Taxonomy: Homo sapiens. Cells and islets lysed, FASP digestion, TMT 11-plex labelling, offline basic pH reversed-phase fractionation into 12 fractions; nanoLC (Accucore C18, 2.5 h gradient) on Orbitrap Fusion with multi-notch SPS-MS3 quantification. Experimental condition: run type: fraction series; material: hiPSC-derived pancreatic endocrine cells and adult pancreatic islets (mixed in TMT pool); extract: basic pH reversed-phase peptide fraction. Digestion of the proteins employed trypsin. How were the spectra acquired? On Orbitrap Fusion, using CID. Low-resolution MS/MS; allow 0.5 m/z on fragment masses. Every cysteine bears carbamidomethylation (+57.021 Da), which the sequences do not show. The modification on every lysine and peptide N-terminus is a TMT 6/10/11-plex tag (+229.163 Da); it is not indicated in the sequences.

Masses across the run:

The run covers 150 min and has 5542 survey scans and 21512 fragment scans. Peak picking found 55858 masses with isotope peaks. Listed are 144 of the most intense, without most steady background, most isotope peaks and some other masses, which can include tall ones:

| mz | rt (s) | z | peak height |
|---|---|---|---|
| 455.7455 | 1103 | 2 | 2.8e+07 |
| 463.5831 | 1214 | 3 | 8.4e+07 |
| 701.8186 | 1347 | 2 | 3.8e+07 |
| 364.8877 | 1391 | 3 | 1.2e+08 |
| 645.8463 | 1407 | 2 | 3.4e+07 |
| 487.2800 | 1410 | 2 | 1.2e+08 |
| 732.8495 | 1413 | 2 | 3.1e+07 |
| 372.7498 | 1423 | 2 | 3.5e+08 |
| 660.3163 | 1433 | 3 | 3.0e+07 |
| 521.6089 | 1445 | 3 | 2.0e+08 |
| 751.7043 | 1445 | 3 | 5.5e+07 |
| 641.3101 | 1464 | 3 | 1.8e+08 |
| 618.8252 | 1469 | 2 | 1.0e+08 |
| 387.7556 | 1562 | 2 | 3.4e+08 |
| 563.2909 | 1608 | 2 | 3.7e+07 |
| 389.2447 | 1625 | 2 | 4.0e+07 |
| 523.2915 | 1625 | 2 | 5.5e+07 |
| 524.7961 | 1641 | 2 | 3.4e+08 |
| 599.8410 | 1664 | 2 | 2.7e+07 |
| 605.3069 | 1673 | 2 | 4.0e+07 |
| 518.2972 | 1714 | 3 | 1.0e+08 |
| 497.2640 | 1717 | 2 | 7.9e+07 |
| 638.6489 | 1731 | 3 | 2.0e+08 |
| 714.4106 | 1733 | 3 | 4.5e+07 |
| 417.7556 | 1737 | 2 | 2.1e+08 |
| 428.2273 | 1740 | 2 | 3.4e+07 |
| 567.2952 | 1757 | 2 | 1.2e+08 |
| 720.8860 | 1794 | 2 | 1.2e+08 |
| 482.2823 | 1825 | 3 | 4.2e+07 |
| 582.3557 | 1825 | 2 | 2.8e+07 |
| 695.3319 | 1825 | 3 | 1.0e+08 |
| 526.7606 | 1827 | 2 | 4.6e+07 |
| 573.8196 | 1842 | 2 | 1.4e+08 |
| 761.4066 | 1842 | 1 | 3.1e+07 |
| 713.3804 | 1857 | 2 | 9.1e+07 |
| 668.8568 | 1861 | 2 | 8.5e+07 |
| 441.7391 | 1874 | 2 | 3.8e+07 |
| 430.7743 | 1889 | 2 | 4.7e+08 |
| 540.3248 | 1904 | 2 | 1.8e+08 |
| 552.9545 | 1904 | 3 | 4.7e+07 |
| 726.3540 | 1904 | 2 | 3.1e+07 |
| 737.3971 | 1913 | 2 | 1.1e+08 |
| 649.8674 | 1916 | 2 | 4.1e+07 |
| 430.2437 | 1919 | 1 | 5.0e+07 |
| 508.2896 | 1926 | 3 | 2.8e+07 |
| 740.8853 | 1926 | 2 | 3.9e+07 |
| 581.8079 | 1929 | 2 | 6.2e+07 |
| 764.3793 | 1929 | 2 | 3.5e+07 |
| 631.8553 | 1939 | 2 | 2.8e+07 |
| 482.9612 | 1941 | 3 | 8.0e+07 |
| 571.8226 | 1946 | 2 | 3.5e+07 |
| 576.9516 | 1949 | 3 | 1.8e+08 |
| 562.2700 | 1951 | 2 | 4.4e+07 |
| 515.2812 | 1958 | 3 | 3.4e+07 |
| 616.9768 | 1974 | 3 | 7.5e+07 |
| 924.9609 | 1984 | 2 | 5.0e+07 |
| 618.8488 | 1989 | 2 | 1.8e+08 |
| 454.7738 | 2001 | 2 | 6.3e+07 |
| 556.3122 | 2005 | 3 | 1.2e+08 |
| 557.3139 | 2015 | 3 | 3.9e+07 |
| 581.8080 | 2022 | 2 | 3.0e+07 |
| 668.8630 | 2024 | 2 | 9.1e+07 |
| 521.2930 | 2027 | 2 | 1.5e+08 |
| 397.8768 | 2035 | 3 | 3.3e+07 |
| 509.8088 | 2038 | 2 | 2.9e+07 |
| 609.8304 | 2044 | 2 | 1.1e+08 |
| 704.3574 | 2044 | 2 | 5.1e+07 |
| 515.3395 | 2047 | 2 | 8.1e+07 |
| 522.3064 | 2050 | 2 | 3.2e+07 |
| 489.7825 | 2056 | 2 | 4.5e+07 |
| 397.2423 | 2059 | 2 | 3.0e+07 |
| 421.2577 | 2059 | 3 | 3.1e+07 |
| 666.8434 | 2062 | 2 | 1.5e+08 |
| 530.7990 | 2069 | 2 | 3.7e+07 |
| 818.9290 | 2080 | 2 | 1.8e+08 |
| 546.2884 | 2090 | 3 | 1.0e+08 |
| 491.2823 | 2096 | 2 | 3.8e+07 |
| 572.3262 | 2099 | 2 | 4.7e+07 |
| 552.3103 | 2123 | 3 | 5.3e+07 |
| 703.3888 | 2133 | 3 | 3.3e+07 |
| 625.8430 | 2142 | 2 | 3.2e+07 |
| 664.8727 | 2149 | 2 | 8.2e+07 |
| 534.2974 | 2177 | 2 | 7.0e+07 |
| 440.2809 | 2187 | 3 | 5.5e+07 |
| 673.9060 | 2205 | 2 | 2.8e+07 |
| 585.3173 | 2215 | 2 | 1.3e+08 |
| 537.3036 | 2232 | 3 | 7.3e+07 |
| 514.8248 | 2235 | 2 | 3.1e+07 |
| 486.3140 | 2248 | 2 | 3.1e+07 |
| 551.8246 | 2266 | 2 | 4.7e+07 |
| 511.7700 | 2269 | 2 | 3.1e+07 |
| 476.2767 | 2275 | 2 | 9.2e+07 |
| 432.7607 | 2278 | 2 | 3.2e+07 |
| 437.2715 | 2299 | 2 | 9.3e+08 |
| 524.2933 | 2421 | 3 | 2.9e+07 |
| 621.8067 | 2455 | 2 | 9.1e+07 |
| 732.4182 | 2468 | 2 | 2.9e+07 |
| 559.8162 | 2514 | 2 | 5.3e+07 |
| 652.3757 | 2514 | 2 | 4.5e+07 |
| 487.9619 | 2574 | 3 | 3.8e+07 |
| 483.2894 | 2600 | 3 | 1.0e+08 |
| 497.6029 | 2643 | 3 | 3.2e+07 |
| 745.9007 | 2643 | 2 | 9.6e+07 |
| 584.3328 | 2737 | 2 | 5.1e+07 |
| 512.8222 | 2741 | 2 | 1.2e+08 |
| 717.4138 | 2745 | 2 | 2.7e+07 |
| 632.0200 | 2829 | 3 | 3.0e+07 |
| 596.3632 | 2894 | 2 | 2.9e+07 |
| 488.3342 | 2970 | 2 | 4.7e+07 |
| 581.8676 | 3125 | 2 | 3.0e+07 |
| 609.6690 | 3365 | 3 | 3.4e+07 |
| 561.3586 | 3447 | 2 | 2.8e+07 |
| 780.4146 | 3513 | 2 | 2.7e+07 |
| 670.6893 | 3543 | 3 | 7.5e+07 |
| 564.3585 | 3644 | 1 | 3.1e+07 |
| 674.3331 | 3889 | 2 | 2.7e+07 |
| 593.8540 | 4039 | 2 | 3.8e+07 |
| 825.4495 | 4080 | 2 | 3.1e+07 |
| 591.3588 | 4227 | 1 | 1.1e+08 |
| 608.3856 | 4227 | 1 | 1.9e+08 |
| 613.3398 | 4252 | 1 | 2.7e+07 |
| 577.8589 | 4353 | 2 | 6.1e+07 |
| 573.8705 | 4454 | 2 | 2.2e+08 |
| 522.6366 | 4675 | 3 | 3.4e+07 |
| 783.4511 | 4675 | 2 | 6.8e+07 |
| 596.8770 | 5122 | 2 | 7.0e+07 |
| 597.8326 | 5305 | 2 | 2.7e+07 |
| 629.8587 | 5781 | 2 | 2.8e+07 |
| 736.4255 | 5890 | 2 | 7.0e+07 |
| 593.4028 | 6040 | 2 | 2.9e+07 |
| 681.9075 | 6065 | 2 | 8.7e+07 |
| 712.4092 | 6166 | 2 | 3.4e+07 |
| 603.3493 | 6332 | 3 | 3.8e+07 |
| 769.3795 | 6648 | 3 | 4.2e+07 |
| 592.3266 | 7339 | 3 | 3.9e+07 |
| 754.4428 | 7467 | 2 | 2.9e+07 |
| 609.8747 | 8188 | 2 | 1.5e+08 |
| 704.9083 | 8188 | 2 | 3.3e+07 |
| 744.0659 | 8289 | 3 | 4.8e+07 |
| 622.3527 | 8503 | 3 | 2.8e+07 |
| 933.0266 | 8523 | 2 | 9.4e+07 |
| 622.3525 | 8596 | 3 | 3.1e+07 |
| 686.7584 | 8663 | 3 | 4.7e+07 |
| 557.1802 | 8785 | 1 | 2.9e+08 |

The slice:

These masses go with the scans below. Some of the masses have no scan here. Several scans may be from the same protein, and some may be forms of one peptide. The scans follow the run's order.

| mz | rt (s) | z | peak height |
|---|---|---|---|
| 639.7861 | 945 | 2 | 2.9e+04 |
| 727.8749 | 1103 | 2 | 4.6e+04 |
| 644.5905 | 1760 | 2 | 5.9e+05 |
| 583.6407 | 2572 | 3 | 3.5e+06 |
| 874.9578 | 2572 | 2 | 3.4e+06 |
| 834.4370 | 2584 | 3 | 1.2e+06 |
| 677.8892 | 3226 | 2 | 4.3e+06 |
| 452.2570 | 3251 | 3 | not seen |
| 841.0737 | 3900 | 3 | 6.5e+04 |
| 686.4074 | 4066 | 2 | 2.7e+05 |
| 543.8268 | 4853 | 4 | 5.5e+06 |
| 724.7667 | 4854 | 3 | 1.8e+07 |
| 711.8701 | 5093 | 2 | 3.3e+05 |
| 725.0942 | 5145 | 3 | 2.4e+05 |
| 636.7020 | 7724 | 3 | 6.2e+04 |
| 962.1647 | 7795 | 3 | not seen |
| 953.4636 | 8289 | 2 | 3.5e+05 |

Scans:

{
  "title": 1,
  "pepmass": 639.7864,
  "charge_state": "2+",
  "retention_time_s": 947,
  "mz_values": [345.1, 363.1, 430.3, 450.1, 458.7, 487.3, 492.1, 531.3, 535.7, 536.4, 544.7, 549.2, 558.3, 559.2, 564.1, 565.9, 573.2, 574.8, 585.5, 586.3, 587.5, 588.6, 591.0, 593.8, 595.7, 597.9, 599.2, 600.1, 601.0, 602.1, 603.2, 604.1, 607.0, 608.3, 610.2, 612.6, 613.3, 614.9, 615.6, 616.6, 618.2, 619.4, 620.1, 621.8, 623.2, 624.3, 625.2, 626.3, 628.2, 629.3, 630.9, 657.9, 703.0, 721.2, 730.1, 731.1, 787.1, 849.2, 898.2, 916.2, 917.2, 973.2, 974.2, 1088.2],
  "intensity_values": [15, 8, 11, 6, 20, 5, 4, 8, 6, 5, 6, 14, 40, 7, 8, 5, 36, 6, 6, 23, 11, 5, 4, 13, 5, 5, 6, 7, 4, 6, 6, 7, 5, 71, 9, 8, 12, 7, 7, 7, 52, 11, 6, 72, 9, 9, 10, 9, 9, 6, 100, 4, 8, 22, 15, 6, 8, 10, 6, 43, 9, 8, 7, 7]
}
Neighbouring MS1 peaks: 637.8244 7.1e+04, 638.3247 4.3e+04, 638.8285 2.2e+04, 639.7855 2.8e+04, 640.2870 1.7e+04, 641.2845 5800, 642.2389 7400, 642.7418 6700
Peptide matches:
1) SIQGDGEGDGD, probability 99%
Peaks accounted for: prec-18(2+) 630.9 | b(3) 558.3 | y(8) 721.2 | y(4)-18 345.1 | y(6) 549.2 | b(2) 430.3 | y(9) 849.2 | y(4) 363.1 | b(3) iso1 559.2 | y(5) 492.1

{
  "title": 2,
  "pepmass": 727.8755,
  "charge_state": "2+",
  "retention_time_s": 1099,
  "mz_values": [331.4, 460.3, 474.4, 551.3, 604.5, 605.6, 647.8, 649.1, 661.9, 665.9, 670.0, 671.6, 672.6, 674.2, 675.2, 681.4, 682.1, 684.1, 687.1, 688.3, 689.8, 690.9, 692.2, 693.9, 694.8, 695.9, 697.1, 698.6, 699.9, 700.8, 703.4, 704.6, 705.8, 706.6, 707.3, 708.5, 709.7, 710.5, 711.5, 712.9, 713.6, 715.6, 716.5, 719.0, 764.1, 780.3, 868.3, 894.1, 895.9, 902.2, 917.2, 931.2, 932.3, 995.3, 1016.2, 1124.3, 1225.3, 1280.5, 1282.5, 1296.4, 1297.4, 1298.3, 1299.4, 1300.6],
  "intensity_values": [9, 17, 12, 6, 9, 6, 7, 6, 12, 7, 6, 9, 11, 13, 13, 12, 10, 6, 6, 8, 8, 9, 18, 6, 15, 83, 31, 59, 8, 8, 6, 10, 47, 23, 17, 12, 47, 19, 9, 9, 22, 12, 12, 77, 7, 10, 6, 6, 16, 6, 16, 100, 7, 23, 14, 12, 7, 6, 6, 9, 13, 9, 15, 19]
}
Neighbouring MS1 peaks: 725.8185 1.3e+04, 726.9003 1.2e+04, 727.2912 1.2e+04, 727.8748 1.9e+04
Peptide matches:
1) TETNGGQVTYR, probability 99%
Peaks accounted for: prec-18(2+) 719.0 | y(9) 995.3 | b(2) 460.3 | b(7) 917.2 | b(8) 1016.2 | y(10) 1124.3 | y(7) 780.3 | y(8) 894.1 | b(10) 1280.5 | y(5)-17 649.1

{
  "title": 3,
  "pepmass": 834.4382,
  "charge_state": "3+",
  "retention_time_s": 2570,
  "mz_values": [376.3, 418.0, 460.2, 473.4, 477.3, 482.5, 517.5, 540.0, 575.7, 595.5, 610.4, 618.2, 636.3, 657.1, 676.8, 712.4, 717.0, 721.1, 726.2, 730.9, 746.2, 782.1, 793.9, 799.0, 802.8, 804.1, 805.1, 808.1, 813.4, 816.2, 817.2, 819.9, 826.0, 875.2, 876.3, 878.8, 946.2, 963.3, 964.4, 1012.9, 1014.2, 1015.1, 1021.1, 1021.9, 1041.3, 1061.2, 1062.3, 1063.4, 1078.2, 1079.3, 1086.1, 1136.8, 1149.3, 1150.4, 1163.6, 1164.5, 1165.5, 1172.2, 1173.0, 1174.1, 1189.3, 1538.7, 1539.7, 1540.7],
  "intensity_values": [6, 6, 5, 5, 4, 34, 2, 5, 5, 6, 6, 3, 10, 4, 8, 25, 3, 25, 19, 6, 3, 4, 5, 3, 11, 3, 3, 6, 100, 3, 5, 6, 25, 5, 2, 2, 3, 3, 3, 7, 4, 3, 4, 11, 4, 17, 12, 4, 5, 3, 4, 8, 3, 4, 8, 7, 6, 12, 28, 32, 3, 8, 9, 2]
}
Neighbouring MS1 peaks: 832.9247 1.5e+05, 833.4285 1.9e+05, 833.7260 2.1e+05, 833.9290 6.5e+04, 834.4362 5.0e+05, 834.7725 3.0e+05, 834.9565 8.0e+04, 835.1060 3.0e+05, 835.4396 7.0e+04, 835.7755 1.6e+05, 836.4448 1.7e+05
Peptide matches:
1) TEGTQEADQYADEKTK, probability 99%
Peaks accounted for: y(4)(2+) 482.5 | y(8)(2+) 721.1 | y(14)(2+) 1021.9 | b(12) iso1 1539.7 | b(12) 1538.7 | b(10)(2+) 676.8 | b(9)(2+) 595.5 | y(3)(2+) 418.0 | y(1) 376.3 | y(5)(2+) 540.0 | b(2) 460.2 | y(15)(2+) 1086.1 | y(2) 477.3 | b(5) 746.2 | b(4) 618.2 | b(3) 517.5

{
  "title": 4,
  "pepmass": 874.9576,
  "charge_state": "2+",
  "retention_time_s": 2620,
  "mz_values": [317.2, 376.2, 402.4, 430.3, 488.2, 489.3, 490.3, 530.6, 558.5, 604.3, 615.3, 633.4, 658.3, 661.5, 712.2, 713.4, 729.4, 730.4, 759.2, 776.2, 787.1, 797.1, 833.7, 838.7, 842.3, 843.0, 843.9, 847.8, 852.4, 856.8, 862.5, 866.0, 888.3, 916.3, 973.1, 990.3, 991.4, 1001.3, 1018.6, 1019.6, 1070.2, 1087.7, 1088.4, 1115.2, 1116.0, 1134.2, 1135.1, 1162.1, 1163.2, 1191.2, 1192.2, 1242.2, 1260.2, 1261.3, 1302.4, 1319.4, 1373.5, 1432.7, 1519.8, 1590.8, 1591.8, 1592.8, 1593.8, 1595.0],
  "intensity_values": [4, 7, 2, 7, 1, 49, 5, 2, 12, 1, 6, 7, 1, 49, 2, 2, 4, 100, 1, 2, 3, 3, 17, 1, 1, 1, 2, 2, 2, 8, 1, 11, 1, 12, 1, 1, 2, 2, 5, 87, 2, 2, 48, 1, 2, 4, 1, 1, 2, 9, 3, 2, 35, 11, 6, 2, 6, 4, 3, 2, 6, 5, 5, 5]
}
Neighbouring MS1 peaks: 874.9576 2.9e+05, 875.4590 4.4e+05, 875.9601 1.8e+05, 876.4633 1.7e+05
Relative to scan 1, this peptide measures about 470.34 Da heavier. The peaks in common include scan 1's b(2) and b(3). Moved by the same mass: that scan's y(4) to 833.7 (y(6) here), y(6) to 1019.6 (y(8) here), y(8) to 1191.2 (y(10) here), y(9) to 1319.4 (y(11) here).
Peptide matches:
1) SIQGDGEGDGDLK, probability 99%
Peaks accounted for: b(5) 730.4 | y(8) 1019.6 | y(4) 661.5 | y(2) 489.3 | b(9) 1088.4 | b(11) 1260.2 | y(6) 833.7 | b(7) 916.3 | b(3) 558.5 | prec-18(2+) 866.0 | b(11) iso1 1261.3 | y(10) 1191.2 | b(2) 430.3 | y(1) 376.2 | b(12) 1373.5 | b(4) 615.3 | y(2) iso1 490.3 | b(1) 317.2 | y(12) 1432.7 | y(10) iso1 1192.2 | y(8)-18 1001.3 | b(5)-17 713.4 | y(11) 1319.4 | a(2) 402.4 | y(3) 604.3

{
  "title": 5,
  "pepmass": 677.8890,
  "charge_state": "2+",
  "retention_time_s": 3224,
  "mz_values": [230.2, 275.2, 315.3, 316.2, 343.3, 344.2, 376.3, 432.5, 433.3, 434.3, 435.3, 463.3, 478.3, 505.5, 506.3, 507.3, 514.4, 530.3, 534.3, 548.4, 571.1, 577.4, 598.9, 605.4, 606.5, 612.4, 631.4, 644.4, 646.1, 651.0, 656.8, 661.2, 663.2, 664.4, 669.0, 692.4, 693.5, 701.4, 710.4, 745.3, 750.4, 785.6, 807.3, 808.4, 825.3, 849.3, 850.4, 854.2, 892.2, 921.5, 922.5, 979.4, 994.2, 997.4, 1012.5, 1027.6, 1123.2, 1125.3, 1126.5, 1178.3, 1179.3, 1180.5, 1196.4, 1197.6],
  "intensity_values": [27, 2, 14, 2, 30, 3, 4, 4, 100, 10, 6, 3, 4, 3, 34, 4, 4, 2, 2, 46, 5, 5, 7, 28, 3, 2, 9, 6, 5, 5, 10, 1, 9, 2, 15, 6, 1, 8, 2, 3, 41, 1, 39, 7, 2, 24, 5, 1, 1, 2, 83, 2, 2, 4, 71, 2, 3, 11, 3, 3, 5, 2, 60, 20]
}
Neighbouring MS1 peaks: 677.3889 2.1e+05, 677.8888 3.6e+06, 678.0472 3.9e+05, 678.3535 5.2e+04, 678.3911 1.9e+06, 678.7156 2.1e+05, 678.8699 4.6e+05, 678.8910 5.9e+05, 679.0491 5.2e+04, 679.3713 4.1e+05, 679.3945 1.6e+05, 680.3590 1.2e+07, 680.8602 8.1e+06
Peptide matches:
1) IYVSDDGK, probability 90%
Peaks accounted for: y(2) 433.3 | b(6) 922.5 | y(7) 1012.5 | y(3) 548.4 | y(5) 750.4 | b(5) 807.3 | b(2) 506.3 | b(1) 343.3 | b(3) 605.4 | y(6) 849.3 | prec-18(2+) 669.0 | a(1) 315.3 | y(2) iso1 434.3 | y(4) 663.2 | b(5) iso1 808.4 | b(4) 692.4 | a(3) 577.4 | y(6) iso1 850.4 | b(2) iso1 507.3 | a(2) 478.3 | y(1) 376.3 | b(3) iso1 606.5 | b(7) 979.4 | y(3)-18 530.3 | b(4) iso1 693.5

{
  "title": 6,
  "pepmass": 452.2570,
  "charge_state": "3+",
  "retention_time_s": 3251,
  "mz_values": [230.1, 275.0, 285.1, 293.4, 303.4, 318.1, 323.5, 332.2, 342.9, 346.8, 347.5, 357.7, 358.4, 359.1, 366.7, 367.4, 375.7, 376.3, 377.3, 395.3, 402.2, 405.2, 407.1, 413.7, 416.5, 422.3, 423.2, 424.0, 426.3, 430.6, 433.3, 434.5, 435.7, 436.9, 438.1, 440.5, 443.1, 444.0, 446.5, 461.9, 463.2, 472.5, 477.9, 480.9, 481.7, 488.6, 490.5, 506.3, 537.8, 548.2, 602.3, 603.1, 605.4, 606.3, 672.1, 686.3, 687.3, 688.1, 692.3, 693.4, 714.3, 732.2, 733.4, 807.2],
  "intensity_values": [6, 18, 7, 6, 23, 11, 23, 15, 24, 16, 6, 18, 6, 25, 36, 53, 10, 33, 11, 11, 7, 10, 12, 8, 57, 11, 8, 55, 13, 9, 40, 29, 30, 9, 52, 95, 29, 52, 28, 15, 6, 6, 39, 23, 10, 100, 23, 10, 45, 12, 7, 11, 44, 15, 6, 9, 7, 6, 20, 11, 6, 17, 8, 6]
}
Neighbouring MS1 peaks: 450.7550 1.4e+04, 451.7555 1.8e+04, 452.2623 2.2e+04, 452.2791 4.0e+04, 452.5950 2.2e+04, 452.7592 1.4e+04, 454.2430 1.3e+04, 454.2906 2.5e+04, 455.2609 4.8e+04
The same neutral mass as scan 5, at another charge and at about the same time. Recurring here: scan 5's b(2), b(3), y(1), y(2) and y(3).
Peptide matches:
1) IYVSDDGK, probability 99%
Peaks accounted for: b(3) 605.4 | y(2) 433.3 | y(1) 376.3 | prec-18(3+) 446.5 | b(7)(2+) 490.5 | b(4)(2+) 346.8 | b(3) iso1 606.3 | b(6)(2+) 461.9 | y(4)(2+) 332.2 | y(3) 548.2 | b(5)-18(2+) 395.3 | y(1) iso1 377.3 | b(2) 506.3 | y(5)(2+) 375.7

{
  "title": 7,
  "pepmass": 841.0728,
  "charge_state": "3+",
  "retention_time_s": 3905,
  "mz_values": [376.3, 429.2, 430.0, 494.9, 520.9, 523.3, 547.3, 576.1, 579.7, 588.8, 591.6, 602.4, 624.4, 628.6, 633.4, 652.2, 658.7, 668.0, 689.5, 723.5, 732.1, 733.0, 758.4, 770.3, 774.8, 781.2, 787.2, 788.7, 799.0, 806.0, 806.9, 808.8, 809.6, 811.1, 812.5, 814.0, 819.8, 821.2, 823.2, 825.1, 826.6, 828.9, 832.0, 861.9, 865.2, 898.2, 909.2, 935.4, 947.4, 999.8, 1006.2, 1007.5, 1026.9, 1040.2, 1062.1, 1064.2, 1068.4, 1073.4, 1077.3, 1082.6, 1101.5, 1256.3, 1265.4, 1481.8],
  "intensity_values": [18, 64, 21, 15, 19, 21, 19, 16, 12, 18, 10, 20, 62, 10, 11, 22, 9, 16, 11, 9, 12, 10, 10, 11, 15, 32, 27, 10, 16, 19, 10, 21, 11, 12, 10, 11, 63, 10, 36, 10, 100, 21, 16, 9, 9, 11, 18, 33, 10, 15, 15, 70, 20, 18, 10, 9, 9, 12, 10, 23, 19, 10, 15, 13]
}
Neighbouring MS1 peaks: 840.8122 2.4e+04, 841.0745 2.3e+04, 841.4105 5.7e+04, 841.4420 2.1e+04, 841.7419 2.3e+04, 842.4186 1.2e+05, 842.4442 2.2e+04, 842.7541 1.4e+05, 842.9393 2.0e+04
Peptide matches:
1) SATLSSTESTASEMQEEM(+15.99)K, probability 99%
Peaks accounted for: b(11)-18(2+) 624.4 | y(12)(2+) 823.2 | b(16)(2+) 935.4 | y(4) 781.2 | y(3) 652.2 | y(2) 523.3 | b(4) 602.4 | b(9)(2+) 547.3 | y(6)(2+) 520.9 | y(1) 376.3 | y(5) 909.2 | y(6) 1040.2 | b(10)-18(2+) 588.8 | b(17)(2+) 999.8 | b(11) 1265.4 | b(18)(2+) 1073.4 | b(5) 689.5 | b(11)(2+) 633.4 | y(8) 1256.3 | y(11)(2+) or b(6)-18 758.4 | b(15)-18(2+) 861.9

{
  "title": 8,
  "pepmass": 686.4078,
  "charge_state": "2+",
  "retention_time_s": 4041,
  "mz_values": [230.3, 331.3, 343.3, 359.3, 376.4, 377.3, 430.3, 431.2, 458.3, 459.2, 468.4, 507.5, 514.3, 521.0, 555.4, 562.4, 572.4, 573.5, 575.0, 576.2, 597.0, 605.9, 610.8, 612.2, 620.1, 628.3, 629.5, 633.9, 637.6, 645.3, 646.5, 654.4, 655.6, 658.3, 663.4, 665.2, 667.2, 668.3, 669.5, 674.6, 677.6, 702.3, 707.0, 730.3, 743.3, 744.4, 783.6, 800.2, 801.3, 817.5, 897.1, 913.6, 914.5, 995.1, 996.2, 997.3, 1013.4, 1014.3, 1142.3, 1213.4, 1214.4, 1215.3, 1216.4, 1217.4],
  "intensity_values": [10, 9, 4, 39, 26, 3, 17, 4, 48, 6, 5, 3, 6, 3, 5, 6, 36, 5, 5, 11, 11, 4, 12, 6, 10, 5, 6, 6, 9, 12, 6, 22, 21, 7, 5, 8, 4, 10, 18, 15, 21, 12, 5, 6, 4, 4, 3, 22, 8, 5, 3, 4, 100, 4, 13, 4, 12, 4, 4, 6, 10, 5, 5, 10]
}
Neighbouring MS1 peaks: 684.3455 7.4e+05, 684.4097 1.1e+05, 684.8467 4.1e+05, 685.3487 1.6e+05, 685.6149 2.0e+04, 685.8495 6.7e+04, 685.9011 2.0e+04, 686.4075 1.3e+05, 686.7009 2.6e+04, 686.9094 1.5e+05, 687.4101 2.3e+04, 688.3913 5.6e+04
Peptide matches:
1) EVPMNPVK, probability 99%
Peaks accounted for: y(6) 914.5 | b(2) 458.3 | b(1) 359.3 | y(3) 572.4 | y(1) 376.4 | prec-18(2+) 677.6 | a(2) 430.3 | b(4)-18 668.3 | a(1) 331.3 | b(2) iso1 459.2 | y(3) iso1 573.5 | y(5) 817.5 | y(1) iso1 377.3 | y(7)(2+) 507.5

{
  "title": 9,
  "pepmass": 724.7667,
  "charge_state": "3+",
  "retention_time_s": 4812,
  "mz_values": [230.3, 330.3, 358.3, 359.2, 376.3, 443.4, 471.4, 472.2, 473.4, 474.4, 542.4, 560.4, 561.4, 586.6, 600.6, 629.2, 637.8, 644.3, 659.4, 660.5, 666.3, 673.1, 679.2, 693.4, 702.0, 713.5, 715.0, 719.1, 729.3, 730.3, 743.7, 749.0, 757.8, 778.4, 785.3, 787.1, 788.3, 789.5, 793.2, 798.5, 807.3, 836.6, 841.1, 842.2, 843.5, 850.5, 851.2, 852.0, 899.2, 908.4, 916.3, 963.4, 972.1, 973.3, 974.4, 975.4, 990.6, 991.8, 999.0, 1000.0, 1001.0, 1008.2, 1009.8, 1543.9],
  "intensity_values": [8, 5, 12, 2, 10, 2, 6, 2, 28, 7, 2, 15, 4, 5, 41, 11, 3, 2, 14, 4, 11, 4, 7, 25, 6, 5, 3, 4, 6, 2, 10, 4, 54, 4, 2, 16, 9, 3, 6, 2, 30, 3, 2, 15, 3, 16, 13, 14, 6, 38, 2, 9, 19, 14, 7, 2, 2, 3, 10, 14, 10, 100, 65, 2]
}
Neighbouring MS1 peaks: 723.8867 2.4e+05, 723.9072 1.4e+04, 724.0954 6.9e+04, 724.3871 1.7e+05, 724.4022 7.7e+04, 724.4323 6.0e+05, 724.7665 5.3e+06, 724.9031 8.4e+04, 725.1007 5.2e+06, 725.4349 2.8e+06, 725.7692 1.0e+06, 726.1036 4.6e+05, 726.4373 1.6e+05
Peptide matches:
1) QIEELKGQEVSPK, probability 99%
Peaks accounted for: b(9)(2+) 757.8 | b(6)(2+) 600.6 | y(12)(2+) 908.4 | b(10)(2+) 807.3 | y(2) 473.4 | b(8)(2+) 693.4 | b(11)(2+) 850.5 | y(10)(2+) 787.1 | y(3) 560.4 | y(4) 659.4 | y(11)(2+) 852.0 | b(1) 358.3 | y(8)(2+) 666.3 | b(7)(2+) 629.2 | y(1) 376.3 | y(2) iso1 474.4 | b(4) 729.3 | b(2) 471.4 | y(9)-18(2+) 713.5 | y(4) iso1 660.5 | y(3) iso1 561.4 | b(1) iso1 359.2 | a(2) 443.4 | b(2) iso1 472.2 | y(3)-18 542.4 | b(4) iso1 730.3

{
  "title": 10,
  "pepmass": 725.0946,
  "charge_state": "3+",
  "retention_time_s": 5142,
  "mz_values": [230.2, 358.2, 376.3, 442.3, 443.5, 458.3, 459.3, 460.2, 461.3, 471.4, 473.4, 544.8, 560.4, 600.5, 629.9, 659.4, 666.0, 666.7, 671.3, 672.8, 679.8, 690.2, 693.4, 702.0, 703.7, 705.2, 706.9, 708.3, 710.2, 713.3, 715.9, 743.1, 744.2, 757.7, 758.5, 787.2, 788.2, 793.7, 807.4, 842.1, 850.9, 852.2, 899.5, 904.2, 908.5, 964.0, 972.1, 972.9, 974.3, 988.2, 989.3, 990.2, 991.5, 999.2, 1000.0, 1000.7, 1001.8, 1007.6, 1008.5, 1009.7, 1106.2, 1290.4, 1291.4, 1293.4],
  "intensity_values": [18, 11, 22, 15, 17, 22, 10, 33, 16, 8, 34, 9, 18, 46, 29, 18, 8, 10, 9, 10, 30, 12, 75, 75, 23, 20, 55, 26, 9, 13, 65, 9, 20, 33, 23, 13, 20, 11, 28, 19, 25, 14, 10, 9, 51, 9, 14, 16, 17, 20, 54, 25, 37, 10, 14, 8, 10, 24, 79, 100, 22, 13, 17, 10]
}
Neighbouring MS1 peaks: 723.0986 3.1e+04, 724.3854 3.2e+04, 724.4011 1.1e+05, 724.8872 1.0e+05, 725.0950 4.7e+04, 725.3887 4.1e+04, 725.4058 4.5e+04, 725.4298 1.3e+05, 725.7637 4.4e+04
Compared with scan 9, this peptide measures about 0.98 Da heavier. Shared peaks include that scan's b(10)(2+), y(1), y(2), y(3), y(4), y(8)(2+), y(11)(2+) and y(12)(2+).
Peptide matches:
1) QIEELKGQ(+0.98)EVSPK, probability 95%
Peaks accounted for: b(8)(2+) 693.4 | y(12)(2+) 908.5 | b(6)(2+) or b(3) 600.5 | y(2) 473.4 | b(9)(2+) 757.7 | b(10)(2+) 807.4 | y(1) 376.3 | b(11)-18(2+) 842.1 | y(4) 659.4 | y(3) 560.4 | a(2) 443.5 | y(11)(2+) 852.2 | b(1) 358.2 | y(8)(2+) 666.7 | b(2) 471.4

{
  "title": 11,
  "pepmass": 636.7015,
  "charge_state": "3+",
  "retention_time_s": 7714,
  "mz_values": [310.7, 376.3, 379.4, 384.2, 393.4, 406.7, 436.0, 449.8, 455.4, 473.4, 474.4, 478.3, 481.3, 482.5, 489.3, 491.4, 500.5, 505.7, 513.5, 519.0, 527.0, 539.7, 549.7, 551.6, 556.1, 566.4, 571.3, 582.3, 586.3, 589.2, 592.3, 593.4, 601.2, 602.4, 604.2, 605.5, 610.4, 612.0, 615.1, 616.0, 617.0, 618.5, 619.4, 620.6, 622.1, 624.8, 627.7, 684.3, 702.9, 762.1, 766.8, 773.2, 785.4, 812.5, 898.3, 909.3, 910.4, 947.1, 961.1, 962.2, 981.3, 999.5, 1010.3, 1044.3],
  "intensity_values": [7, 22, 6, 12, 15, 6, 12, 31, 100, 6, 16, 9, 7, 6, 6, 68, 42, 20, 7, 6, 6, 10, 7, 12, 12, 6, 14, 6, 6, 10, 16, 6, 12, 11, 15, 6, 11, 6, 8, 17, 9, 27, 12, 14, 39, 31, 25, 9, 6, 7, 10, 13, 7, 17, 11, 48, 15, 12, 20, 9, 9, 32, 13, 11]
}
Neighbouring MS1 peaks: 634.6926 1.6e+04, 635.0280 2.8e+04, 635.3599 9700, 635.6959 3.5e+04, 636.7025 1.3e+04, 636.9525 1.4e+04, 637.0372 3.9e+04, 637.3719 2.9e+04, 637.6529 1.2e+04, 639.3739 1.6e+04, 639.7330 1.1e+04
Peptide matches:
1) ALHSFITPPTTPQLR, probability 90%
Peaks accounted for: y(8)(2+) 455.4 | b(7)-18(2+) 491.4 | y(8) 909.3 | b(7)(2+) 500.5 | b(7) 999.5 | b(6)(2+) 449.8 | y(9)(2+) 505.7 | y(7) 812.5 | b(5)(2+) 393.4 | y(8) iso1 910.4 | y(4) 513.5 | b(5) 785.4 | y(7)(2+) 406.7

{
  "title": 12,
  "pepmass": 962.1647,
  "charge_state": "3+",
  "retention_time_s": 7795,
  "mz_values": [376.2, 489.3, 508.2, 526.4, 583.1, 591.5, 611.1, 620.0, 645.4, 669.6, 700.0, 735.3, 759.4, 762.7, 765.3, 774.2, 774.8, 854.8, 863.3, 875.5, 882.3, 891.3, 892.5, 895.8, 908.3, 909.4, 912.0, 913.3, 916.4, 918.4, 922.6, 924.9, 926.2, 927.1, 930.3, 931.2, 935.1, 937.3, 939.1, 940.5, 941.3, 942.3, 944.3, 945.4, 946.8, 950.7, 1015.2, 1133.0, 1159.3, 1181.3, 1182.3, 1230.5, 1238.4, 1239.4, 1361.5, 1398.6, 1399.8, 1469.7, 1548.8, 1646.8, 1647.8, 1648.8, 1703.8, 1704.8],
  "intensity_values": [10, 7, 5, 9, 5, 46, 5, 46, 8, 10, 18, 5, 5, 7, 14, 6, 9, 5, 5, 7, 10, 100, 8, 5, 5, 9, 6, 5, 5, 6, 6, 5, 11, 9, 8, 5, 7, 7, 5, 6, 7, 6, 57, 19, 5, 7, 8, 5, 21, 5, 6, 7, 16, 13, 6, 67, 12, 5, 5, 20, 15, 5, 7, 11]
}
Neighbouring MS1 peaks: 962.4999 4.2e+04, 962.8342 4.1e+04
Peptide matches:
1) QFQNGNDVNDWVGPPNNNGVIK, probability 99%
Peaks accounted for: y(10)(2+) 620.0 | y(9)(2+) 591.5 | b(12) 1646.8 | y(10) 1238.4 | b(12) iso1 1647.8 | b(11)-18(2+) 765.3 | y(10) iso1 1239.4 | y(15)(2+) 926.2 | y(1) 376.2 | y(11)(2+) 669.6 | b(11)(2+) 774.8 | y(4) 645.4 | b(13) 1703.8 | y(2) 489.3 | y(12)(2+) 762.7 | b(10) 1361.5 | b(15)-18(2+) 940.5 | b(6) 918.4 | y(5) 759.4

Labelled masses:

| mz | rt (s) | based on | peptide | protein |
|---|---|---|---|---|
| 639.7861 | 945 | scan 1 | SIQGDGEGDGD | NAPB |
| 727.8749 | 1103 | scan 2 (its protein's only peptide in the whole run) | TETNGGQVTYR | USF2 (rests on one peptide) |
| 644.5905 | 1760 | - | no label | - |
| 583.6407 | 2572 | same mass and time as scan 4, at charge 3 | SIQGDGEGDGDLK | NAPB |
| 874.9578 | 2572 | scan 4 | SIQGDGEGDGDLK | NAPB |
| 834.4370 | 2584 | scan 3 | TEGTQEADQYADEKTK | AKAP12 |
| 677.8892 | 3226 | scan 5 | IYVSDDGK | AMY2A (or a close relative) |
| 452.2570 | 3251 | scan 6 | IYVSDDGK | AMY2A (or a close relative) |
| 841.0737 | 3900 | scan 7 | SATLSSTESTASEMQEEM(+15.99)K | AKAP12 |
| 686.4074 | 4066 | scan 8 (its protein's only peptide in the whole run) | EVPMNPVK | IRF6 (rests on one peptide) |
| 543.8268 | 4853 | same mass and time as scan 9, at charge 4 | QIEELKGQEVSPK | UCHL1 |
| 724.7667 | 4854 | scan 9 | QIEELKGQEVSPK | UCHL1 |
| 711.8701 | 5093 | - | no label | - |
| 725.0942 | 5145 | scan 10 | QIEELKGQ(+0.98)EVSPK | UCHL1 |
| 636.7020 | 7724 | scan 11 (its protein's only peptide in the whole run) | ALHSFITPPTTPQLR | KSR1 (rests on one peptide) |
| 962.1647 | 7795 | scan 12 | QFQNGNDVNDWVGPPNNNGVIK | AMY2A (or a close relative) |
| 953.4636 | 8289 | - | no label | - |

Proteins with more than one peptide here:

- Scans 1 and 4: 2 peptides of Beta-soluble NSF attachment protein (NAPB, Q9H115). These scans cover residues 286-298 of its 298 residues.
- Scans 3 and 7: 2 peptides of A-kinase anchor protein 12 (AKAP12, Q02952). These scans cover residues 640-658 and 1261-1276 of its 1782 residues.
- Scans 5, 6 and 12: 2 peptides of Pancreatic alpha-amylase (AMY2A, P04746). These scans cover residues 362-383 and 482-489 of its 511 residues. Each could also come from a close relative.